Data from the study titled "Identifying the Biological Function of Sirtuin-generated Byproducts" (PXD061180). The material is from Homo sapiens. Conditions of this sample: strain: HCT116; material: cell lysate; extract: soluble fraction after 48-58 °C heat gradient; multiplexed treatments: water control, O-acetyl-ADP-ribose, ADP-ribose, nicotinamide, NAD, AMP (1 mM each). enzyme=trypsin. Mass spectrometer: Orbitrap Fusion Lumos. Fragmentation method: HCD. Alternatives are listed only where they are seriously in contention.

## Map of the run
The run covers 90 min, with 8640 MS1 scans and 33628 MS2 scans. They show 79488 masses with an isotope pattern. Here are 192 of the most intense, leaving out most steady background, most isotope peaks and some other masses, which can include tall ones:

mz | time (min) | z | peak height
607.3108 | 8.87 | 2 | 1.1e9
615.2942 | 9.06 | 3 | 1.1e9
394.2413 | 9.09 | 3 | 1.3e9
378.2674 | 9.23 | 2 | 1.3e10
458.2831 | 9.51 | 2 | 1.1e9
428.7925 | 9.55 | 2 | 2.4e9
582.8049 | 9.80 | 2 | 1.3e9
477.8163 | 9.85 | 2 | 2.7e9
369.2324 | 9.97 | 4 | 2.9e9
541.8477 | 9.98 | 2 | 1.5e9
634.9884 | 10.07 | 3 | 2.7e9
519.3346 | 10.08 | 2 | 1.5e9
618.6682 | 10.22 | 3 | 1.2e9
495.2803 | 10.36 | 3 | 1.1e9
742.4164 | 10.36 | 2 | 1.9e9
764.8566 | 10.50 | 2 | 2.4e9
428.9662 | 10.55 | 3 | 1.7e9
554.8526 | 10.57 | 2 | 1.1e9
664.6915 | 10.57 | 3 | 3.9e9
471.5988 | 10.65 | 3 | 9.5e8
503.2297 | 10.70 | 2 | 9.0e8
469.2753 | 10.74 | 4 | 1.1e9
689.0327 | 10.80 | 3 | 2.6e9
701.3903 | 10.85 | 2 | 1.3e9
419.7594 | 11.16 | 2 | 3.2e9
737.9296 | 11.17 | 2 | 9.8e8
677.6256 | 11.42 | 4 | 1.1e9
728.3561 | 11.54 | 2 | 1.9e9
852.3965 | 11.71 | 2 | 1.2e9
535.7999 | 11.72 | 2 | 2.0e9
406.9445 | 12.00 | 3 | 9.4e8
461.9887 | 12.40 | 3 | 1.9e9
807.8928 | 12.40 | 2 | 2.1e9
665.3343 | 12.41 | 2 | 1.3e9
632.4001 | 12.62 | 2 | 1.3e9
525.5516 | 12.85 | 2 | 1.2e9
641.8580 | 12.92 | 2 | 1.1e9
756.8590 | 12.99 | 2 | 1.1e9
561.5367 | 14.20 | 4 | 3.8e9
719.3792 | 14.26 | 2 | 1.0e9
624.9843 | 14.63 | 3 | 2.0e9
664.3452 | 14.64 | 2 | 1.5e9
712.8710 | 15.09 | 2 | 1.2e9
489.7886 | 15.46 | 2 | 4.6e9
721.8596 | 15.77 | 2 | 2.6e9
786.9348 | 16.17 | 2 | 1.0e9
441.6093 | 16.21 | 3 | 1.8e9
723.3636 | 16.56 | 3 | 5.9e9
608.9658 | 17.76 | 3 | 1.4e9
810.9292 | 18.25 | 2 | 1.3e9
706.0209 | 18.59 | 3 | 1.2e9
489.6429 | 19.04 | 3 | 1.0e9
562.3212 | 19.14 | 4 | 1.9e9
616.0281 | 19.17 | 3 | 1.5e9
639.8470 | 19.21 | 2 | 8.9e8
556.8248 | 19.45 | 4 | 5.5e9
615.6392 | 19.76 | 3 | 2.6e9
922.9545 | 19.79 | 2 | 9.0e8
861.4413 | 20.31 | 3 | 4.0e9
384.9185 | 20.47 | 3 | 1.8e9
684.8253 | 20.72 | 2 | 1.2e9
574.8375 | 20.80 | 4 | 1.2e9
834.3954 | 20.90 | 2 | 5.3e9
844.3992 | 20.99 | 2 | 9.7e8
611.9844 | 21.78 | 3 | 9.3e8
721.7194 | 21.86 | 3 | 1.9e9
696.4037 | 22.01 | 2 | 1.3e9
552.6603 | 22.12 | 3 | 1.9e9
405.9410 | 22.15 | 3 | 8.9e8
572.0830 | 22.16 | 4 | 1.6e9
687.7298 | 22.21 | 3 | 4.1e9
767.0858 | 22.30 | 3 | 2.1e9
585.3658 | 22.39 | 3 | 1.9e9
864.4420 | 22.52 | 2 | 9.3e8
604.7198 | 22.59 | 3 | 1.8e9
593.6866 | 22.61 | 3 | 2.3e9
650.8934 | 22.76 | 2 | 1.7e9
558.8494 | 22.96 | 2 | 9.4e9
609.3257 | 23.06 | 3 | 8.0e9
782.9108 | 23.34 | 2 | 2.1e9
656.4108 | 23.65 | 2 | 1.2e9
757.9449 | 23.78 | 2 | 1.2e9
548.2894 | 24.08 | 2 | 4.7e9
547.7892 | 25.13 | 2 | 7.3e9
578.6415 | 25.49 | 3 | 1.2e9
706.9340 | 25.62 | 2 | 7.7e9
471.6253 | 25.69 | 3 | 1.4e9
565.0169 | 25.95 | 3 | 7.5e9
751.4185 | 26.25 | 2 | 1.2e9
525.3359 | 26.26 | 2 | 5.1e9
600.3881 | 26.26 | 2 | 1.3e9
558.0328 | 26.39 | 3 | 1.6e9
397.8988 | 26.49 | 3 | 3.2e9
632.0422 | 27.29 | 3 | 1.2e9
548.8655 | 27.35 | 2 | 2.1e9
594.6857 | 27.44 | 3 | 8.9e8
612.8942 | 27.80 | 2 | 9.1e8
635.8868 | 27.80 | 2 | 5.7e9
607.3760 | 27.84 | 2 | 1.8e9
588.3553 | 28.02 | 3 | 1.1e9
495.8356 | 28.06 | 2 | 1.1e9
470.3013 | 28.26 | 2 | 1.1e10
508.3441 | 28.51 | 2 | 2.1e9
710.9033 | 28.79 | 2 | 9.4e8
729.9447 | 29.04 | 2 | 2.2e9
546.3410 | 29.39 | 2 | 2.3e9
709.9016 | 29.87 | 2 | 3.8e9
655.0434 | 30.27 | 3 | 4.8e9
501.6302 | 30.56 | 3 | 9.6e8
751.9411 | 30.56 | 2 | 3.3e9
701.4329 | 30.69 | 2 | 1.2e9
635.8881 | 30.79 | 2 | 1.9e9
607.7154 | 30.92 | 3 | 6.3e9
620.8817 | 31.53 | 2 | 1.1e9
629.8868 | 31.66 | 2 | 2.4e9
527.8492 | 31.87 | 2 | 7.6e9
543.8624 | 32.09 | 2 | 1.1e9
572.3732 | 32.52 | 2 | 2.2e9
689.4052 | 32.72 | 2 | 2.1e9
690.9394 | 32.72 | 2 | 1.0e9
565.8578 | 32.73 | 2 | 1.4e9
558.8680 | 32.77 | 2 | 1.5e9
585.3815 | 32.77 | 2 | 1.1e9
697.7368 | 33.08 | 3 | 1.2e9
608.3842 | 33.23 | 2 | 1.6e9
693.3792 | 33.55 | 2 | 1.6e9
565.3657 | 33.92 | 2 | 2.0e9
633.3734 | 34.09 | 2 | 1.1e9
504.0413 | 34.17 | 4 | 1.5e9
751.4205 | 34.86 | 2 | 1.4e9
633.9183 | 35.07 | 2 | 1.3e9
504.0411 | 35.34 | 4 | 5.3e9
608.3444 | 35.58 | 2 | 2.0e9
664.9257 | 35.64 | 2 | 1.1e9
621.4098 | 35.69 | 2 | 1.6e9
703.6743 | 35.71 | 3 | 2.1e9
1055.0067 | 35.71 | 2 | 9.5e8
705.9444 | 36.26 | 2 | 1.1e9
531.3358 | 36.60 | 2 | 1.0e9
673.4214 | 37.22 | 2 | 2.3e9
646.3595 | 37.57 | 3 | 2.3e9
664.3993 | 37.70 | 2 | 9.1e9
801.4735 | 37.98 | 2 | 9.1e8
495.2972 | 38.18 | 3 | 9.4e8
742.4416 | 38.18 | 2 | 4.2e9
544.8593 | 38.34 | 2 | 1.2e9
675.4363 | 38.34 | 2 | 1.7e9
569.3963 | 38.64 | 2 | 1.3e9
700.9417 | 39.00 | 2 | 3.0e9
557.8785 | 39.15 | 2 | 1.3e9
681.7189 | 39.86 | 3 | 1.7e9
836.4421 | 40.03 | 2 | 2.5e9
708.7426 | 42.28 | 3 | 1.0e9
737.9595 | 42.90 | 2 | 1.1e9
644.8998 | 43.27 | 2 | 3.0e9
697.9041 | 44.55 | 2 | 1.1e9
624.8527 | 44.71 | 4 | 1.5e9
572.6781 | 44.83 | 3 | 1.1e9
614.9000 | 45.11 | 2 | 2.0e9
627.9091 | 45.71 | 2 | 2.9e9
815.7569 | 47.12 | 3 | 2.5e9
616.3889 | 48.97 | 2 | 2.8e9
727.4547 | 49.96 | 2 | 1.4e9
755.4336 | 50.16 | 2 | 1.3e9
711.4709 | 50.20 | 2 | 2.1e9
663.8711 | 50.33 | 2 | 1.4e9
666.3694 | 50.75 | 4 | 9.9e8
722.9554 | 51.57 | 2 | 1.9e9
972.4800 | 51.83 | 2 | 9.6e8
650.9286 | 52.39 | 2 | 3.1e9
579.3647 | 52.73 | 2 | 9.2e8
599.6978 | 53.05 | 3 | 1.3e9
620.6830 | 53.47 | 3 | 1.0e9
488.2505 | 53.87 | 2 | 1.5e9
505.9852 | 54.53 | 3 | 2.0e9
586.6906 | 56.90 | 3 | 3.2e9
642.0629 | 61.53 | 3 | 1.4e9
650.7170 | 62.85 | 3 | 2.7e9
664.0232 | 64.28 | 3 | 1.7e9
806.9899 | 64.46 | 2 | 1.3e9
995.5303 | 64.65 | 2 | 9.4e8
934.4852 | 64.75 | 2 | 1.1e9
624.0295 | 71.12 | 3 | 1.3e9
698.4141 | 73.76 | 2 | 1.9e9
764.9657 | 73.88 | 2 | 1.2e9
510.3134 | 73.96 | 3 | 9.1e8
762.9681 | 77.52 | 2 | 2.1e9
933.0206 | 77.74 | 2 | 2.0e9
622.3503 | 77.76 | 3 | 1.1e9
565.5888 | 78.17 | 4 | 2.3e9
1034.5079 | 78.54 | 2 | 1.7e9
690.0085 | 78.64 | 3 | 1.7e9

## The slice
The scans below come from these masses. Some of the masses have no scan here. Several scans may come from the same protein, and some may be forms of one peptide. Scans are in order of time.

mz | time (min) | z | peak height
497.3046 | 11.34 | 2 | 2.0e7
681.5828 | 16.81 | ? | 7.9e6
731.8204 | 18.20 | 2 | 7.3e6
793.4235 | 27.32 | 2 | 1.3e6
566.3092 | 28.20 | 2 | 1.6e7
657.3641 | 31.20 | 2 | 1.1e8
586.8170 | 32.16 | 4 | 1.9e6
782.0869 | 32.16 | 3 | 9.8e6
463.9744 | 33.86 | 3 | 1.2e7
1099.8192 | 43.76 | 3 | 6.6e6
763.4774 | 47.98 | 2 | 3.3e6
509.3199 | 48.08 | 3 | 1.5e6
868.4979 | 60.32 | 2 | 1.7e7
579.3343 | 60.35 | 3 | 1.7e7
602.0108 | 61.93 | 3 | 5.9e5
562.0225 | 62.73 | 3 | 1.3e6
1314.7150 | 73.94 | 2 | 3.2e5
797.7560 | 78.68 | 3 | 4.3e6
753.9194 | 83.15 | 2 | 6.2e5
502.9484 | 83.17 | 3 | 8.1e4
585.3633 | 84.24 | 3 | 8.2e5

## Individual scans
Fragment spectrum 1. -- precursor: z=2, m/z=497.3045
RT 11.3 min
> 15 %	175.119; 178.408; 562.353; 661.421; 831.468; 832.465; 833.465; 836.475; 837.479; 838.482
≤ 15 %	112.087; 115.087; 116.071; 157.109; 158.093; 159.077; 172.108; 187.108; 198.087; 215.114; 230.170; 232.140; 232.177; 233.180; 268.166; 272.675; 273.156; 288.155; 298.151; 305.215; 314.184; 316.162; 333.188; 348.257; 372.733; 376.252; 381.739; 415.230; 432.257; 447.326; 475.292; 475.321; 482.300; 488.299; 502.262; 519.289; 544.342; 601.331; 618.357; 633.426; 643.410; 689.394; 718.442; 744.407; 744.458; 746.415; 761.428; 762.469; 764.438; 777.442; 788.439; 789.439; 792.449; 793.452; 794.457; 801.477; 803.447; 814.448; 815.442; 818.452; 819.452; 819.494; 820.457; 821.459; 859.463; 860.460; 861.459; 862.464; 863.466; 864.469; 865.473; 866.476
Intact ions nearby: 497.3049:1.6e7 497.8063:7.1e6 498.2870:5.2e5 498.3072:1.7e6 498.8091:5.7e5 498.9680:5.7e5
Proposed peptide: [+304.2071]-AVSVTGR, confident, 99%
From: Transcription elongation factor SPT4 (SUPT4H1, P63272)
Ion assignments: 112.087 imm(R-NH3), 157.109 y1-H2O, 158.093 y1-NH3, 175.119 y1, 215.114 y2-NH3, 232.140 y2, 288.155 internal-SVT, 305.215 whole tag, 316.162 y3-NH3, 333.188 y3, 348.257 a1, 376.252 b1, 415.230 y4-NH3, 432.257 y4, 447.326 a2, 475.321 b2, 488.299 precursor-H2O++, 502.262 y5-NH3, 519.289 y5, 544.342 b3-H2O, 562.353 b3, 601.331 y6-NH3, 618.357 y6, 633.426 a4, 643.410 b4-H2O, 661.421 b4, 744.458 b5-H2O, 762.469 b5, 801.477 b6-H2O, 819.494 b6

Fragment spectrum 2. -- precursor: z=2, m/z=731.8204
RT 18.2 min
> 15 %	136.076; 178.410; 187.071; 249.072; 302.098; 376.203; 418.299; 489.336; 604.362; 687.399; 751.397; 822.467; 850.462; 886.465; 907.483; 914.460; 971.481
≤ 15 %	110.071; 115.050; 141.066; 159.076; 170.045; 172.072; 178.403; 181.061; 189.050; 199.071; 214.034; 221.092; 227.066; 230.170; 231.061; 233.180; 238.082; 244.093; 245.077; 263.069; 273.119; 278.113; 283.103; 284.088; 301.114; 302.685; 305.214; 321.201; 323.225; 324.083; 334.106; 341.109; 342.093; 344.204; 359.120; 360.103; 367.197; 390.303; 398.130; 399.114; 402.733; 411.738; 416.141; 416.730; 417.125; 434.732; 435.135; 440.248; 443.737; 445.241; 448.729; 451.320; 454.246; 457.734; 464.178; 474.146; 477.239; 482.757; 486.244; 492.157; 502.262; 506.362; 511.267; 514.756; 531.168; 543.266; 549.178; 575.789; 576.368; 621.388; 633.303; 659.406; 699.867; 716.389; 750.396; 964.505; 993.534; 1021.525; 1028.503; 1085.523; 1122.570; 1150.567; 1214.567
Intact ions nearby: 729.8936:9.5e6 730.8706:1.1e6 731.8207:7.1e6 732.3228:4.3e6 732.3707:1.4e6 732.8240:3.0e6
Proposed peptide: [+304.2071]-LADM[+15.9949]YGGGEDD, confident, 99%
From: Cadherin-1 (CDH1, P12830) (or a close relative)
Ion assignments: 115.050 internal-GG, 136.076 imm(Y), 159.076 internal-AD-CO, 172.072 internal-GGG, 187.071 internal-AD, 221.092 internal-YG, 227.066 internal-ED-H2O, 231.061 y2-H2O, 244.093 internal-GGE, 245.077 internal-ED, 249.072 y2, 263.069 internal-DM[+15.9949], 278.113 internal-YGG, 284.088 internal-GED-H2O, 301.114 internal-GGGE, 302.098 internal-GED, 305.214 whole tag, 334.106 internal-ADM[+15.9949], 359.120 internal-GGED, 360.103 y3-H2O, 390.303 a1, 417.125 y4-H2O, 418.299 b1, 435.135 y4, 474.146 y5-H2O, 489.336 b2, 492.157 y5, 531.168 y6-H2O, 549.178 y6, 576.368 a3, 604.362 b3, 687.399 b4-CH4SO, 751.397 b4, 850.462 b5-CH4SO, 886.465 a5, 907.483 b6-CH4SO, 914.460 b5, 964.505 b7-CH4SO, 971.481 b6, 1021.525 b8-CH4SO, 1028.503 b7, 1085.523 b8, 1150.567 b9-CH4SO, 1214.567 b9

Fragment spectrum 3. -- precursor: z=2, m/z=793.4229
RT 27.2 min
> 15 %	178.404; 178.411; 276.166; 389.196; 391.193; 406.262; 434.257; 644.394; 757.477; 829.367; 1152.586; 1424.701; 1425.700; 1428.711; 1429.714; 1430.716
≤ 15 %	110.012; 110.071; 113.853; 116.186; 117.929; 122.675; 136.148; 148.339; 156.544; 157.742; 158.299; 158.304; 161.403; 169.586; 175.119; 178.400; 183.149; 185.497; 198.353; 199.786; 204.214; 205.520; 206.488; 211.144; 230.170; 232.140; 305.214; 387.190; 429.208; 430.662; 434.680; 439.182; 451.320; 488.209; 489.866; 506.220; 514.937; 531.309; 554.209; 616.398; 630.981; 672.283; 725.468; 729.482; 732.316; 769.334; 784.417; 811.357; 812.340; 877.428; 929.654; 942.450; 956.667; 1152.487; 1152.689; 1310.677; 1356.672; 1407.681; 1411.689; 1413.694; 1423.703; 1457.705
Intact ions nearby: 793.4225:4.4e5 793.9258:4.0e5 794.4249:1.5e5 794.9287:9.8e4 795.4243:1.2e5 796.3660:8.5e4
Proposed peptide: [+304.2071]-EPLLPPEDDTR, confident, 99%
From: Cadherin-1 (CDH1, P12830)
Ion assignments: 175.119 y1, 183.149 internal-PL-CO, 211.144 internal-PL, 276.166 y2, 305.214 whole tag, 391.193 y3, 406.262 a1, 434.257 b1, 439.182 internal-PPED, 488.209 y4-H2O, 506.220 y4, 531.309 b2, 554.209 internal-PPEDD, 616.398 a3, 644.394 b3, 729.482 a4, 732.316 y6, 757.477 b4, 784.417 precursor-H2O++, 811.357 y7-H2O, 812.340 y7-NH3, 829.367 y7, 942.450 y8, 1152.586 y10, 1310.677 b9

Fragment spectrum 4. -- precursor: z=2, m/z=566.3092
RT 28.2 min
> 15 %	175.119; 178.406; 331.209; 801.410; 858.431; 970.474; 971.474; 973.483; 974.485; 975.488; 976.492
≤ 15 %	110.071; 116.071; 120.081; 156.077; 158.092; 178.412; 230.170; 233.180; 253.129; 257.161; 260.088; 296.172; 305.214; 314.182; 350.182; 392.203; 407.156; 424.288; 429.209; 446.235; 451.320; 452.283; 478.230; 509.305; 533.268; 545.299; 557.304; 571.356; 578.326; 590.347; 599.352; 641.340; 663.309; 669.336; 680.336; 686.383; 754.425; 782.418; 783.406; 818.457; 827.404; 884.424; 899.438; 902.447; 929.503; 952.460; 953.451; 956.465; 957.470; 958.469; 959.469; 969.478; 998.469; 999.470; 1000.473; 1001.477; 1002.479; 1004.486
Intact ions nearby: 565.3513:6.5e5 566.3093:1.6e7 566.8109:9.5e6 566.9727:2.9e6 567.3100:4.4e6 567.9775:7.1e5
Proposed peptide: [+304.2071]-FFSDGVR, confident, 99%
From: Inosine-5'-monophosphate dehydrogenase 1 (IMPDH1, P20839)
Ion assignments: 120.081 imm(F), 158.092 y1-NH3, 175.119 y1, 257.161 y2-NH3, 260.088 internal-SDG, 305.214 whole tag, 314.182 y3-NH3, 331.209 y3, 407.156 internal-FSDG, 424.288 a1, 429.209 y4-NH3, 446.235 y4, 452.283 b1, 533.268 y5, 557.304 precursor-H2O++, 571.356 a2, 599.352 b2, 663.309 y6-NH3, 680.336 y6, 686.383 b3, 783.406 b4-H2O, 801.410 b4, 858.431 b5

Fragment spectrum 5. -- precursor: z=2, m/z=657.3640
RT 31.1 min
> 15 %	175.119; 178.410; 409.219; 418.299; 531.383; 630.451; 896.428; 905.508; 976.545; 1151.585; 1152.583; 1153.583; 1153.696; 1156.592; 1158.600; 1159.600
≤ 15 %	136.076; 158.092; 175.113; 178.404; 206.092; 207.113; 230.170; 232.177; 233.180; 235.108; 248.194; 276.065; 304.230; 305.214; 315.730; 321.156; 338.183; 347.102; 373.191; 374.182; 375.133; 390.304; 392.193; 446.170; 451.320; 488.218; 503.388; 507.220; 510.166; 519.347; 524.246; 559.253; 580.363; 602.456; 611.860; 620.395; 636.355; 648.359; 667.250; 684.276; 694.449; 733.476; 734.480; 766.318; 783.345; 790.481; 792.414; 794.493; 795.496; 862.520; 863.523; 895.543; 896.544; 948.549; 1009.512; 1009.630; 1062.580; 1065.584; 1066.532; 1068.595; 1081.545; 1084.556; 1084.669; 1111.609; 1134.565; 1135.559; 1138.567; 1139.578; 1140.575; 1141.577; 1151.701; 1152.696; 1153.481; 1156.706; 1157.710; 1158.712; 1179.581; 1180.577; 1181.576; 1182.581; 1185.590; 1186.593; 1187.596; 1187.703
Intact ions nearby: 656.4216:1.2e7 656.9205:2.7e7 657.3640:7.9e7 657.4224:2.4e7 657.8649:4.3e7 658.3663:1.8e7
Proposed peptide: [+304.2071]-ILVC[+57.0215]DAYR, confident, 99%
From: Coatomer subunit beta (COPB1, P53618)
Ion assignments: 136.076 imm(Y), 158.092 y1-NH3, 175.119 y1, 305.214 whole tag, 321.156 y2-NH3, 338.183 y2, 347.102 internal-C[+57.0215]DA, 373.191 internal-LVC[+57.0215], 375.133 internal-VC[+57.0215]D, 390.304 a1, 392.193 y3-NH3, 409.219 y3, 418.299 b1, 446.170 internal-VC[+57.0215]DA, 488.218 internal-LVC[+57.0215]D, 503.388 a2, 507.220 y4-NH3, 510.166 internal-C[+57.0215]DAY, 524.246 y4, 531.383 b2, 602.456 a3, 630.451 b3, 648.359 precursor-H2O++, 667.250 y5-NH3, 684.276 y5, 766.318 y6-NH3, 783.345 y6, 790.481 b4, 896.428 y7, 905.508 b5, 948.549 a6, 976.545 b6

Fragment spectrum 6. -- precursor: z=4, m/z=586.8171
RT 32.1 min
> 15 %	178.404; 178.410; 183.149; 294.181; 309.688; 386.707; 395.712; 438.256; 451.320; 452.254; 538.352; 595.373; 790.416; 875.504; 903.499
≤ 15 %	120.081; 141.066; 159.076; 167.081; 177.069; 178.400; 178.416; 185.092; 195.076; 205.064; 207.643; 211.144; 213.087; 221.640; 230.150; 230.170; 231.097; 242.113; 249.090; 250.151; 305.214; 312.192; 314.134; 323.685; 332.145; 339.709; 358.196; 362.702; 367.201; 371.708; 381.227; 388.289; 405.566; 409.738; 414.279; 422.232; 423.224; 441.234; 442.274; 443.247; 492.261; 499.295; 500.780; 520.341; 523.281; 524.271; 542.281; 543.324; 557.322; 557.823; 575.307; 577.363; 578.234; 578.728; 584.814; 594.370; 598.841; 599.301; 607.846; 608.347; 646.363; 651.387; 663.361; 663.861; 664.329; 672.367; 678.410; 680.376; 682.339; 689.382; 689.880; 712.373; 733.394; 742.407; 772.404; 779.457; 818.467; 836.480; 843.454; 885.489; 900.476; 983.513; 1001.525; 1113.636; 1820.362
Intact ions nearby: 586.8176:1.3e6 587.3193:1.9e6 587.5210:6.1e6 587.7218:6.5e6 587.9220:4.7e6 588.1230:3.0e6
Proposed peptide: [+304.2071]-HGFSGIPITETGTM[+15.9949]GSK[+304.2071], confident, 99%
From: Inosine-5'-monophosphate dehydrogenase 1 (IMPDH1, P20839)
Ion assignments: 120.081 imm(F), 141.066 internal-TG-H2O, 159.076 internal-TG, 177.069 internal-M[+15.9949]G-CO, 183.149 internal-IP-CO, 205.064 internal-M[+15.9949]G, 211.144 internal-IP, 213.087 internal-TE-H2O, 221.640 b1++, 231.097 internal-TE, 249.090 internal-TM[+15.9949], 250.151 b2++, 294.181 internal-PIT-H2O, 305.214 whole tag, 312.192 internal-PIT, 314.134 internal-TET-H2O, 323.685 b3++, 332.145 internal-TET, 339.709 y4-CH4SO++, 358.196 b4-H2O++, 362.702 y4-H2O++, 367.201 b4++, 371.708 y4++, 386.707 b5-H2O++, 395.712 b5++, 414.279 a1, 422.232 y5++, 441.234 internal-PITE, 442.274 b1, 443.247 b6-H2O++, 451.320 y1, 452.254 b6++, 492.261 y7-H2O++, 499.295 b2, 500.780 b7++, 520.341 y2-H2O, 538.352 y2, 542.281 internal-PITET, 557.322 b8++, 557.823 b8++ 13C, 577.363 y3-H2O, 595.373 y3, 598.841 b9-H2O++, 599.301 internal-PITETG, 607.846 b9++, 608.347 b9++ 13C, 646.363 b3, 663.361 b10-H2O++, 663.861 b10-H2O++ 13C, 672.367 b10++, 678.410 y4-CH4SO, 712.373 y11-H2O++, 733.394 b4, 742.407 y4, 772.404 b5-H2O, 779.457 y5-CH4SO, 790.416 b5, 836.480 y6-CH4SO, 843.454 y5, 875.504 a6, 885.489 b6-H2O, 900.476 y6, 903.499 b6, 983.513 y7-H2O, 1001.525 y7, 1113.636 b8

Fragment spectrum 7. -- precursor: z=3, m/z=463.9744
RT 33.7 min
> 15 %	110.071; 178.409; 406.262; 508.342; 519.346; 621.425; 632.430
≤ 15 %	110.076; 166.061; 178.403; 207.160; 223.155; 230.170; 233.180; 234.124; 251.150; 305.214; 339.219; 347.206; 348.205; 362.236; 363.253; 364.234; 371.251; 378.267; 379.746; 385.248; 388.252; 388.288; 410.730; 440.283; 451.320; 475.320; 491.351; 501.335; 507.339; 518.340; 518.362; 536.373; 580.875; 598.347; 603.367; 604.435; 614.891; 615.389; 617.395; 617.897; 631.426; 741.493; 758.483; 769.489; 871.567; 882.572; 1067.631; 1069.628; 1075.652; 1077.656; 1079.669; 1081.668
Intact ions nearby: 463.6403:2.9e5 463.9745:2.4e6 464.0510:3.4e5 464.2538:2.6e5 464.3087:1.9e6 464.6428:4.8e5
Proposed peptide: [+304.2071]-TILHLGK[+304.2071], confident, 99%
From: Coatomer subunit beta (COPB1, P53618)
Ion assignments: 110.071 imm(H), 223.155 internal-LH-CO, 251.150 internal-LH, 305.214 whole tag, 364.234 internal-ILH, 378.267 a1, 379.746 y4++, 385.248 b4++, 406.262 b1, 451.320 y1, 491.351 a2, 501.335 b2-H2O, 508.342 y2, 519.346 b2, 604.435 a3, 621.425 y3, 632.430 b3, 741.493 a4, 758.483 y4, 769.489 b4, 871.567 y5, 882.572 b5

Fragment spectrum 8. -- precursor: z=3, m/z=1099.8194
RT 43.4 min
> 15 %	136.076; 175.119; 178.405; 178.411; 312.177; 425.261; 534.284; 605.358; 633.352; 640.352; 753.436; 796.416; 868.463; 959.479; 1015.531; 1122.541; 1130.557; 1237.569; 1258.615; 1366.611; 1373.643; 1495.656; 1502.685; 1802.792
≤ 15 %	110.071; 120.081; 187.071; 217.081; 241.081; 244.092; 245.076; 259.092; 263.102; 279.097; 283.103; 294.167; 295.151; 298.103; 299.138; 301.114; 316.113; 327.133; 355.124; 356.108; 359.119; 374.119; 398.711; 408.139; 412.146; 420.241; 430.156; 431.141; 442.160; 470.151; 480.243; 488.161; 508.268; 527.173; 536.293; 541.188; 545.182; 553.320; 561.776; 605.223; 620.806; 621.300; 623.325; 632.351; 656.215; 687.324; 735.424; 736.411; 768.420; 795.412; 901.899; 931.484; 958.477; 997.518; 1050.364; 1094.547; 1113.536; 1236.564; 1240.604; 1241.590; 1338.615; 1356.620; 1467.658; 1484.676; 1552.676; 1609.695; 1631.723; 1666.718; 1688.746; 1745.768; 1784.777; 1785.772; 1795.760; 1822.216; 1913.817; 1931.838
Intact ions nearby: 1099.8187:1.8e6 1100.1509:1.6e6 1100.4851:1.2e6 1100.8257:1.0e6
Proposed peptide: [+304.2071]-DNVYYYDEEGGGEEDQDFDLSQLHR, confident, 99%
From: Cadherin-1 (CDH1, P12830)
Ion assignments: 110.071 imm(H), 120.081 imm(F), 136.076 imm(Y), 175.119 y1, 187.071 internal-EG, 217.081 internal-DE-CO, 241.081 internal-EE-H2O, 244.092 internal-DQ, 245.076 internal-DE, 259.092 internal-EE, 263.102 internal-DF, 279.097 internal-YD, 294.167 y2-H2O, 295.151 y2-NH3, 298.103 internal-EEG-H2O, 299.138 internal-YY-CO, 301.114 internal-EGGG, 312.177 y2, 316.113 internal-EEG, 327.133 internal-YY, 356.108 internal-DEE-H2O, 359.119 internal-DQD, 374.119 internal-DEE, 408.139 internal-YDE, 420.241 b1, 425.261 y3, 431.141 internal-DEEG, 442.160 internal-YYD, 488.161 internal-EDQD, 508.268 y8++, 534.284 b2, 536.293 y4-NH3, 553.320 y4, 605.223 internal-YYYD, 605.358 a3, 620.806 y10-H2O++, 621.300 y10-NH3++, 623.325 y5-NH3, 633.352 b3, 640.352 y5, 687.324 y11++, 735.424 y6-H2O, 736.411 y6-NH3, 753.436 y6, 768.420 a4, 796.416 b4, 868.463 y7, 901.899 y16++, 931.484 a5, 959.479 b5, 997.518 y8-H2O, 1015.531 y8, 1094.547 a6, 1113.536 y9-NH3, 1122.541 b6, 1130.557 y9, 1237.569 b7, 1240.604 y10-H2O, 1241.590 y10-NH3, 1258.615 y10, 1338.615 a8, 1356.620 y11-NH3, 1366.611 b8, 1373.643 y11, 1467.658 a9, 1484.676 y12-H2O, 1495.656 b9, 1502.685 y12, 1552.676 b10, 1609.695 b11, 1631.723 y13, 1666.718 b12, 1688.746 y14, 1745.768 y15, 1784.777 y16-H2O, 1785.772 y16-NH3, 1795.760 b13, 1802.792 y16, 1913.817 y17-H2O, 1931.838 y17

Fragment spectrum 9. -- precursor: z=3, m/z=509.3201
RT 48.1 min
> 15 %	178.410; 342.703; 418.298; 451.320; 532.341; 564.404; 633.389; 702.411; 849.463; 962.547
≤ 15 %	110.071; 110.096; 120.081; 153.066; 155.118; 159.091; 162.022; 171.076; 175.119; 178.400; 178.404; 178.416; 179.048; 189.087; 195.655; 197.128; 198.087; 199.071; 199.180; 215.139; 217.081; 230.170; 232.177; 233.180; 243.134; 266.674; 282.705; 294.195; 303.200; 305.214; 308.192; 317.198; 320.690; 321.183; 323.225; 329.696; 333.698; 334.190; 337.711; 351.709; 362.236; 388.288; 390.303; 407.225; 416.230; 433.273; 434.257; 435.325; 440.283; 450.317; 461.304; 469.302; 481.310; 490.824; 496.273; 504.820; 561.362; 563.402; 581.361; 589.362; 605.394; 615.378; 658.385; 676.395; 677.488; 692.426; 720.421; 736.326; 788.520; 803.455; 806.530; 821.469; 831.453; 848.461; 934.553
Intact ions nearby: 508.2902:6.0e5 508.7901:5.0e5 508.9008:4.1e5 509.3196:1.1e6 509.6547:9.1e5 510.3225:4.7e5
Proposed peptide: [+304.2071]-LNTSELIK[+304.2071], confident, 99%
From: H(+)/Cl(-) exchange transporter 3 (CLCN3, P51790)
Ion assignments: 171.076 internal-TS-H2O, 189.087 internal-TS, 199.071 internal-SE-H2O, 215.139 internal-EL-CO, 217.081 internal-SE, 243.134 internal-EL, 282.705 y2++, 305.214 whole tag, 390.303 a1, 418.298 b1, 451.320 y1, 532.341 b2, 564.404 y2, 605.394 a3, 615.378 b3-H2O, 633.389 b3, 677.488 y3, 692.426 a4, 702.411 b4-H2O, 720.421 b4, 788.520 y4-H2O, 806.530 y4, 821.469 a5, 831.453 b5-H2O, 849.463 b5, 934.553 a6, 962.547 b6

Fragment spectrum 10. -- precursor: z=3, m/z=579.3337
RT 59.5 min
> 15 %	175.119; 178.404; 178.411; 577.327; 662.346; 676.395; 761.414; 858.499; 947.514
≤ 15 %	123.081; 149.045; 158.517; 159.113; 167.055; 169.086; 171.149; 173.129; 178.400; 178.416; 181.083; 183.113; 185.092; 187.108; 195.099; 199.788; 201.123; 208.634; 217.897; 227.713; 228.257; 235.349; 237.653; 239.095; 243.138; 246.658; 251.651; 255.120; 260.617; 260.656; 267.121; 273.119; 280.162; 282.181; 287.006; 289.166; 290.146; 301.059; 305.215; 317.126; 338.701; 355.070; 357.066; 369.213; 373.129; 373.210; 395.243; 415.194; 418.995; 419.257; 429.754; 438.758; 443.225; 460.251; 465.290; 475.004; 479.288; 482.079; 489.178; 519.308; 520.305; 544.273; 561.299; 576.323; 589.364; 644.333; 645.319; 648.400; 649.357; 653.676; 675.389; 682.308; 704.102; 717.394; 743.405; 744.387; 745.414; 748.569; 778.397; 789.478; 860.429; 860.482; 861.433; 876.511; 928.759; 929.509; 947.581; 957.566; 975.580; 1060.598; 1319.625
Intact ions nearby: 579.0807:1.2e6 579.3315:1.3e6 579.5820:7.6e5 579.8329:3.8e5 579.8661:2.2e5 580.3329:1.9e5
Proposed peptide: [+304.2071]-NTGVISVVTTGLDR, confident, 99%
From: Cadherin-1 (CDH1, P12830)
Ion assignments: 159.113 internal-SV-CO, 173.129 internal-IS-CO, 175.119 y1, 183.113 internal-IS-H2O, 187.108 internal-SV, 201.123 internal-IS, 273.119 y2-NH3, 290.146 y2, 305.215 whole tag, 373.210 internal-TTGL, 419.257 b1, 443.225 y4-NH3, 460.251 y4, 520.305 b2, 544.273 y5-NH3, 561.299 y5, 577.327 b3, 644.333 y6-H2O, 645.319 y6-NH3, 648.400 a4, 662.346 y6, 676.395 b4, 743.405 y7-H2O, 744.387 y7-NH3, 761.414 y7, 789.478 b5, 858.499 b6-H2O, 860.482 y8, 876.511 b6, 929.509 y9-H2O, 947.514 y9, 947.581 a7, 957.566 b7-H2O, 975.580 b7, 1060.598 y10

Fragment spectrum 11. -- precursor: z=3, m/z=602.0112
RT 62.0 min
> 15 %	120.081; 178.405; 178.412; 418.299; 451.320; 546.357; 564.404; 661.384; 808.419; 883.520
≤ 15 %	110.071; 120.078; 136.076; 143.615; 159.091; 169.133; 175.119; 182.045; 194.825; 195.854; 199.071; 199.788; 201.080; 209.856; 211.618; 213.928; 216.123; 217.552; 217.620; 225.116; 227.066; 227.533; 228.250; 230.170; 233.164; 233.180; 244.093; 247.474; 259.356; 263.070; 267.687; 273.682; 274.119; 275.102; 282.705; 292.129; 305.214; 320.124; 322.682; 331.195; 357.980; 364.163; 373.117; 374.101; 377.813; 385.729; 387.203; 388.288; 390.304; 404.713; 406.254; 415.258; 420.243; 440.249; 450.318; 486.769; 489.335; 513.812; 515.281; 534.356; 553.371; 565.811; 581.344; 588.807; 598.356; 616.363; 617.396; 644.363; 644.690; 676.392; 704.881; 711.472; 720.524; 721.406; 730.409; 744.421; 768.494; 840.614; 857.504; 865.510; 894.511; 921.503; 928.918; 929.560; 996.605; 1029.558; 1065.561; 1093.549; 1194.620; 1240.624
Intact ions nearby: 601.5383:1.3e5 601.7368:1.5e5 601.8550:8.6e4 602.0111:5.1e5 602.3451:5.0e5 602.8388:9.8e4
Proposed peptide: [+304.2071]-LQDM[+15.9949]LDGFIK[+304.2071], confident, 99%
From: Eukaryotic translation initiation factor 5 (EIF5, P55010)
Ion assignments: 120.081 imm(F), 244.093 internal-QD, 263.070 internal-DM[+15.9949], 282.705 y2++, 305.214 whole tag, 320.124 internal-DGF, 390.304 a1, 418.299 b1, 451.320 y1, 546.357 b2, 564.404 y2, 644.363 b3-NH3, 661.384 b3, 711.472 y3, 744.421 b4-CH4SO, 768.494 y4, 808.419 b4, 857.504 b5-CH4SO, 865.510 y5-H2O, 883.520 y5, 921.503 b5, 996.605 y6, 1029.558 b7-CH4SO, 1065.561 a7, 1093.549 b7, 1240.624 b8

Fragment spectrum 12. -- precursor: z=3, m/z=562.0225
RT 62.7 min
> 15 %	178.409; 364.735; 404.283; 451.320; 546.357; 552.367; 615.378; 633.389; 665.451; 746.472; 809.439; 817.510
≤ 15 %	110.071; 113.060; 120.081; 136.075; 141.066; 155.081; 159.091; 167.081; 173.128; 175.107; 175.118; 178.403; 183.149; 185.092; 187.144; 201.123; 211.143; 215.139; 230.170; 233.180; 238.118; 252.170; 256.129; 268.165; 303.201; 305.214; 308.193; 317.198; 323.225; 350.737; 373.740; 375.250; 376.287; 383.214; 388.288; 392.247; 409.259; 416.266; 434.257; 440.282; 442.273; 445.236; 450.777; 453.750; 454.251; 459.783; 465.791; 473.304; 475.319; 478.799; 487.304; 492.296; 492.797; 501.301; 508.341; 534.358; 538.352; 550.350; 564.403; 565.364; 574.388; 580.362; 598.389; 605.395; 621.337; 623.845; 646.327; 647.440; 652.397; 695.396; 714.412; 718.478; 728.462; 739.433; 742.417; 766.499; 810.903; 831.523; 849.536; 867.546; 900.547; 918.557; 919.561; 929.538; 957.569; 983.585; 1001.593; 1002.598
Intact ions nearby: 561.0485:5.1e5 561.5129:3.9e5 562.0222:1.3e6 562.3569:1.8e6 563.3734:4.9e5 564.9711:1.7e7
Proposed peptide: [+304.2071]-VAASLATTLTK[+304.2071], confident, 99%
From: Coatomer subunit beta (COPB1, P53618)
Ion assignments: 173.128 internal-SL-CO, 187.144 internal-TL-CO, 201.123 internal-SL, 215.139 internal-TL, 305.214 whole tag, 376.287 a1, 404.283 b1, 451.320 y1, 475.319 b2, 534.358 y2-H2O, 546.357 b3, 552.367 y2, 605.395 a4, 615.378 b4-H2O, 633.389 b4, 647.440 y3-H2O, 665.451 y3, 718.478 a5, 728.462 b5-H2O, 746.472 b5, 766.499 y4, 817.510 b6, 849.536 y5-H2O, 867.546 y5, 900.547 b7-H2O, 918.557 b7, 1001.593 b8-H2O, 1002.598 b8-H2O 13C

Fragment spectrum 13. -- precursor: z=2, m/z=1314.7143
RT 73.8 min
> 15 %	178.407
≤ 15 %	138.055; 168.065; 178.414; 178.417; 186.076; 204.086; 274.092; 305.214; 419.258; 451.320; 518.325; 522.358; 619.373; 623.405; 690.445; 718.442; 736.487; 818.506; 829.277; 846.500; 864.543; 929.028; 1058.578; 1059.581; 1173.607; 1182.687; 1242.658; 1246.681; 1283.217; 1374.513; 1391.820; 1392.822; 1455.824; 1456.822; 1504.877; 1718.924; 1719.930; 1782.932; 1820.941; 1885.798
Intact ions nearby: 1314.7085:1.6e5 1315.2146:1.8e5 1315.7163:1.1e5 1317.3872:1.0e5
Proposed peptide: [+304.2071]-NVTVQPDDPISFM[+15.9949]QLTAK[+304.2071], confident, 99%
From: Coatomer subunit beta (COPB1, P53618)
Ion assignments: 305.214 whole tag, 419.258 b1, 451.320 y1, 518.325 b2, 522.358 y2, 619.373 b3, 623.405 y3, 690.445 a4, 718.442 b4, 736.487 y4, 818.506 a5, 846.500 b5, 864.543 y5, 1058.578 b7, 1173.607 b8, 1391.820 y10-CH4SO, 1392.822 y10-CH4SO 13C, 1455.824 y10, 1456.822 y10 13C, 1718.924 y13-CH4SO, 1719.930 y13-CH4SO 13C, 1782.932 y13

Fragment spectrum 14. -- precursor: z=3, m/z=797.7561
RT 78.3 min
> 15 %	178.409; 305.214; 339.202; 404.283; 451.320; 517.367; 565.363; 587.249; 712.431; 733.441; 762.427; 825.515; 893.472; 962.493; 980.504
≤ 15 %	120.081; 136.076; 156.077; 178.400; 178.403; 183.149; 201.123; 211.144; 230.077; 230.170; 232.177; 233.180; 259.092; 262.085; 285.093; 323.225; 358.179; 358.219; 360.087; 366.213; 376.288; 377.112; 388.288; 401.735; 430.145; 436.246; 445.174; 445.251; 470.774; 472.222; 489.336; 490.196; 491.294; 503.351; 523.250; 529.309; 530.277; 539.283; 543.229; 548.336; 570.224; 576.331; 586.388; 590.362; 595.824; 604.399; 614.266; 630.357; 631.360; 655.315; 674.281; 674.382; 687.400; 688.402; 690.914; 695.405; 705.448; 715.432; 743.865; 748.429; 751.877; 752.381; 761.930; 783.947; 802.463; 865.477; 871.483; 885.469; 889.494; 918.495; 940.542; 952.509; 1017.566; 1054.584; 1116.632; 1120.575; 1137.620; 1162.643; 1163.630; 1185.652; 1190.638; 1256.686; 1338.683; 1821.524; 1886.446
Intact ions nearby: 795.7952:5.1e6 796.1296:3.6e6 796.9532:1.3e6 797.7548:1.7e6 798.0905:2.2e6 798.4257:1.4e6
Proposed peptide: [+304.2071]-VLSEC[+57.0215]SPLM[+15.9949]NDIFNK[+304.2071], confident, 99%
From: Coatomer subunit beta (COPB1, P53618)
Ion assignments: 120.081 imm(F), 183.149 internal-PL-CO, 201.123 internal-LS, 211.144 internal-PL, 230.077 internal-ND, 262.085 internal-M[+15.9949]N, 305.214 whole tag, 358.179 internal-PLM[+15.9949], 376.288 a1, 377.112 internal-SEC[+57.0215], 404.283 b1, 451.320 y1, 470.774 y5++, 472.222 internal-PLM[+15.9949]N, 490.196 internal-LSEC[+57.0215], 517.367 b2, 548.336 y2-NH3, 565.363 y2, 586.388 b3-H2O, 587.249 internal-PLM[+15.9949]ND, 604.399 b3, 695.405 y3-NH3, 705.448 a4, 712.431 y3, 715.432 b4-H2O, 733.441 b4, 825.515 y4, 865.477 a5, 893.472 b5, 940.542 y5, 952.509 a6, 962.493 b6-H2O, 980.504 b6, 1054.584 y6, 1137.620 y7-CH4SO, 1162.643 a8, 1190.638 b8

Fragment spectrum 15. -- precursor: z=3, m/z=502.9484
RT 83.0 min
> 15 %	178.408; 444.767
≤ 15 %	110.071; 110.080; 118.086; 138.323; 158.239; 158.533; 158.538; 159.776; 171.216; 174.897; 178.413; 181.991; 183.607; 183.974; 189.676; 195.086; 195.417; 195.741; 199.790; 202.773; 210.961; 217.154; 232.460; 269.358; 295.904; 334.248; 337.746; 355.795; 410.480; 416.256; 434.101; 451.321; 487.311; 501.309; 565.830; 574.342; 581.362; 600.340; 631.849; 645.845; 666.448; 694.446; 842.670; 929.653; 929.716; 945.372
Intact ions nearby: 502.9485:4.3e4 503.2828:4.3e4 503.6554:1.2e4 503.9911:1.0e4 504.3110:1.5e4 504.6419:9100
Proposed peptide: [+304.2071]-YLLHGLEC[+57.0215]VV, confident, 99%
From: Eukaryotic translation initiation factor 5 (EIF5, P55010)
Ion assignments: 110.071 imm(H), 118.086 y1, 217.154 y2, 416.256 b4++, 444.767 b5++, 501.309 b6++, 565.830 b7++, 581.362 b2, 645.845 b8++, 666.448 a3, 694.446 b3

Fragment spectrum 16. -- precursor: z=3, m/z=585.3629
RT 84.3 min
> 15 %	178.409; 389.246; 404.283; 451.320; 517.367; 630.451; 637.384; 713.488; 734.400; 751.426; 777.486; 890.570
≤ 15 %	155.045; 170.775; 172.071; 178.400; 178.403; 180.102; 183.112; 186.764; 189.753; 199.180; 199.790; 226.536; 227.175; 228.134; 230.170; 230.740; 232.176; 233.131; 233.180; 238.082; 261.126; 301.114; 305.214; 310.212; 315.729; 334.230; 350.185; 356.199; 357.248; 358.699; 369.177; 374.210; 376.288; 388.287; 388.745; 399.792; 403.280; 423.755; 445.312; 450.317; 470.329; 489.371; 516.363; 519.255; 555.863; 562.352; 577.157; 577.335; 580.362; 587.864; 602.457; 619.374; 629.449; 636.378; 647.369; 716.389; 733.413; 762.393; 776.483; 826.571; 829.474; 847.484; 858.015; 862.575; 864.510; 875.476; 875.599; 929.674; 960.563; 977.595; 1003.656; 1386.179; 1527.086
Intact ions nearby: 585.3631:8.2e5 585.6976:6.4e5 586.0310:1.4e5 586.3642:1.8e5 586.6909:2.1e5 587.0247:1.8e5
Proposed peptide: [+304.2071]-VIIM[+15.9949]ILNGEK[+304.2071], confident, 99%
From: Coatomer subunit beta (COPB1, P53618)
Ion assignments: 172.071 internal-NG, 199.180 internal-II-CO, 227.175 internal-II, 228.134 internal-LN, 233.131 internal-IM[+15.9949]-CO, 261.126 internal-IM[+15.9949], 301.114 internal-NGE, 305.214 whole tag, 374.210 internal-IIM[+15.9949], 376.288 a1, 404.283 b1, 423.755 y5-H2O++, 451.320 y1, 489.371 a2, 517.367 b2, 562.352 y2-H2O, 580.362 y2, 602.457 a3, 619.374 y3-H2O, 630.451 b3, 637.384 y3, 713.488 b4-CH4SO, 733.413 y4-H2O, 734.400 y4-NH3, 751.426 y4, 777.486 b4, 826.571 b5-CH4SO, 847.484 y5-NH3, 862.575 a5, 864.510 y5, 890.570 b5, 960.563 y6-NH3, 977.595 y6, 1003.656 b6

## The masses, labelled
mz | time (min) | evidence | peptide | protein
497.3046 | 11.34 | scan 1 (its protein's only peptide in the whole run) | [+304.2071]-AVSVTGR | SUPT4H1 (rests on one peptide)
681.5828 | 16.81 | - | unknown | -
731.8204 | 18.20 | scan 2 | [+304.2071]-LADM[+15.9949]YGGGEDD | CDH1 (or a close relative)
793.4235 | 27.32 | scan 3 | [+304.2071]-EPLLPPEDDTR | CDH1
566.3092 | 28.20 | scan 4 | [+304.2071]-FFSDGVR | IMPDH1
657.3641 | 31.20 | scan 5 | [+304.2071]-ILVC[+57.0215]DAYR | COPB1
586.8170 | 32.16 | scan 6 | [+304.2071]-HGFSGIPITETGTM[+15.9949]GSK[+304.2071] | IMPDH1
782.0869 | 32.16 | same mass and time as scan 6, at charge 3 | [+304.2071]-HGFSGIPITETGTM[+15.9949]GSK[+304.2071] | IMPDH1
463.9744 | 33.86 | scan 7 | [+304.2071]-TILHLGK[+304.2071] | COPB1
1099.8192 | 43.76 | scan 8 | [+304.2071]-DNVYYYDEEGGGEEDQDFDLSQLHR | CDH1
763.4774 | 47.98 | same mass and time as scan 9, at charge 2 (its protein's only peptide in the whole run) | [+304.2071]-LNTSELIK[+304.2071] | CLCN3 (rests on one peptide)
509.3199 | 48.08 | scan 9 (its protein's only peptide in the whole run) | [+304.2071]-LNTSELIK[+304.2071] | CLCN3 (rests on one peptide)
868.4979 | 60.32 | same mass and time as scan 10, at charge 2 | [+304.2071]-NTGVISVVTTGLDR | CDH1
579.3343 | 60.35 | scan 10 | [+304.2071]-NTGVISVVTTGLDR | CDH1
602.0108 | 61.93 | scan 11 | [+304.2071]-LQDM[+15.9949]LDGFIK[+304.2071] | EIF5
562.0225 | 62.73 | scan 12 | [+304.2071]-VAASLATTLTK[+304.2071] | COPB1
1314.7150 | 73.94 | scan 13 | [+304.2071]-NVTVQPDDPISFM[+15.9949]QLTAK[+304.2071] | COPB1
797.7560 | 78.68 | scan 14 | [+304.2071]-VLSEC[+57.0215]SPLM[+15.9949]NDIFNK[+304.2071] | COPB1
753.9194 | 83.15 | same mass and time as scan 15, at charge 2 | [+304.2071]-YLLHGLEC[+57.0215]VV | EIF5
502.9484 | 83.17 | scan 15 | [+304.2071]-YLLHGLEC[+57.0215]VV | EIF5
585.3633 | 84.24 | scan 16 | [+304.2071]-VIIM[+15.9949]ILNGEK[+304.2071] | COPB1

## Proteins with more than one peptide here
- Scans 2, 3, 8 and 10: 4 peptides of Cadherin-1 (CDH1, P12830). These scans cover residues 322-335, 739-774 and 872-882 of its 882 residues. 1 of the peptides could also come from a close relative.
- Scans 4 and 6: 2 peptides of Inosine-5'-monophosphate dehydrogenase 1 (IMPDH1, P20839). These scans cover residues 137-153 and 401-407 of its 514 residues.
- Scans 5, 7, 12, 13, 14 and 16: 6 peptides of Coatomer subunit beta (COPB1, P53618). These scans cover residues 45-54, 99-106, 553-563, 591-597, 619-633 and 662-679 of its 953 residues.
- Scans 11 and 15: 2 peptides of Eukaryotic translation initiation factor 5 (EIF5, P55010). These scans cover residues 85-94 and 313-322 of its 431 residues.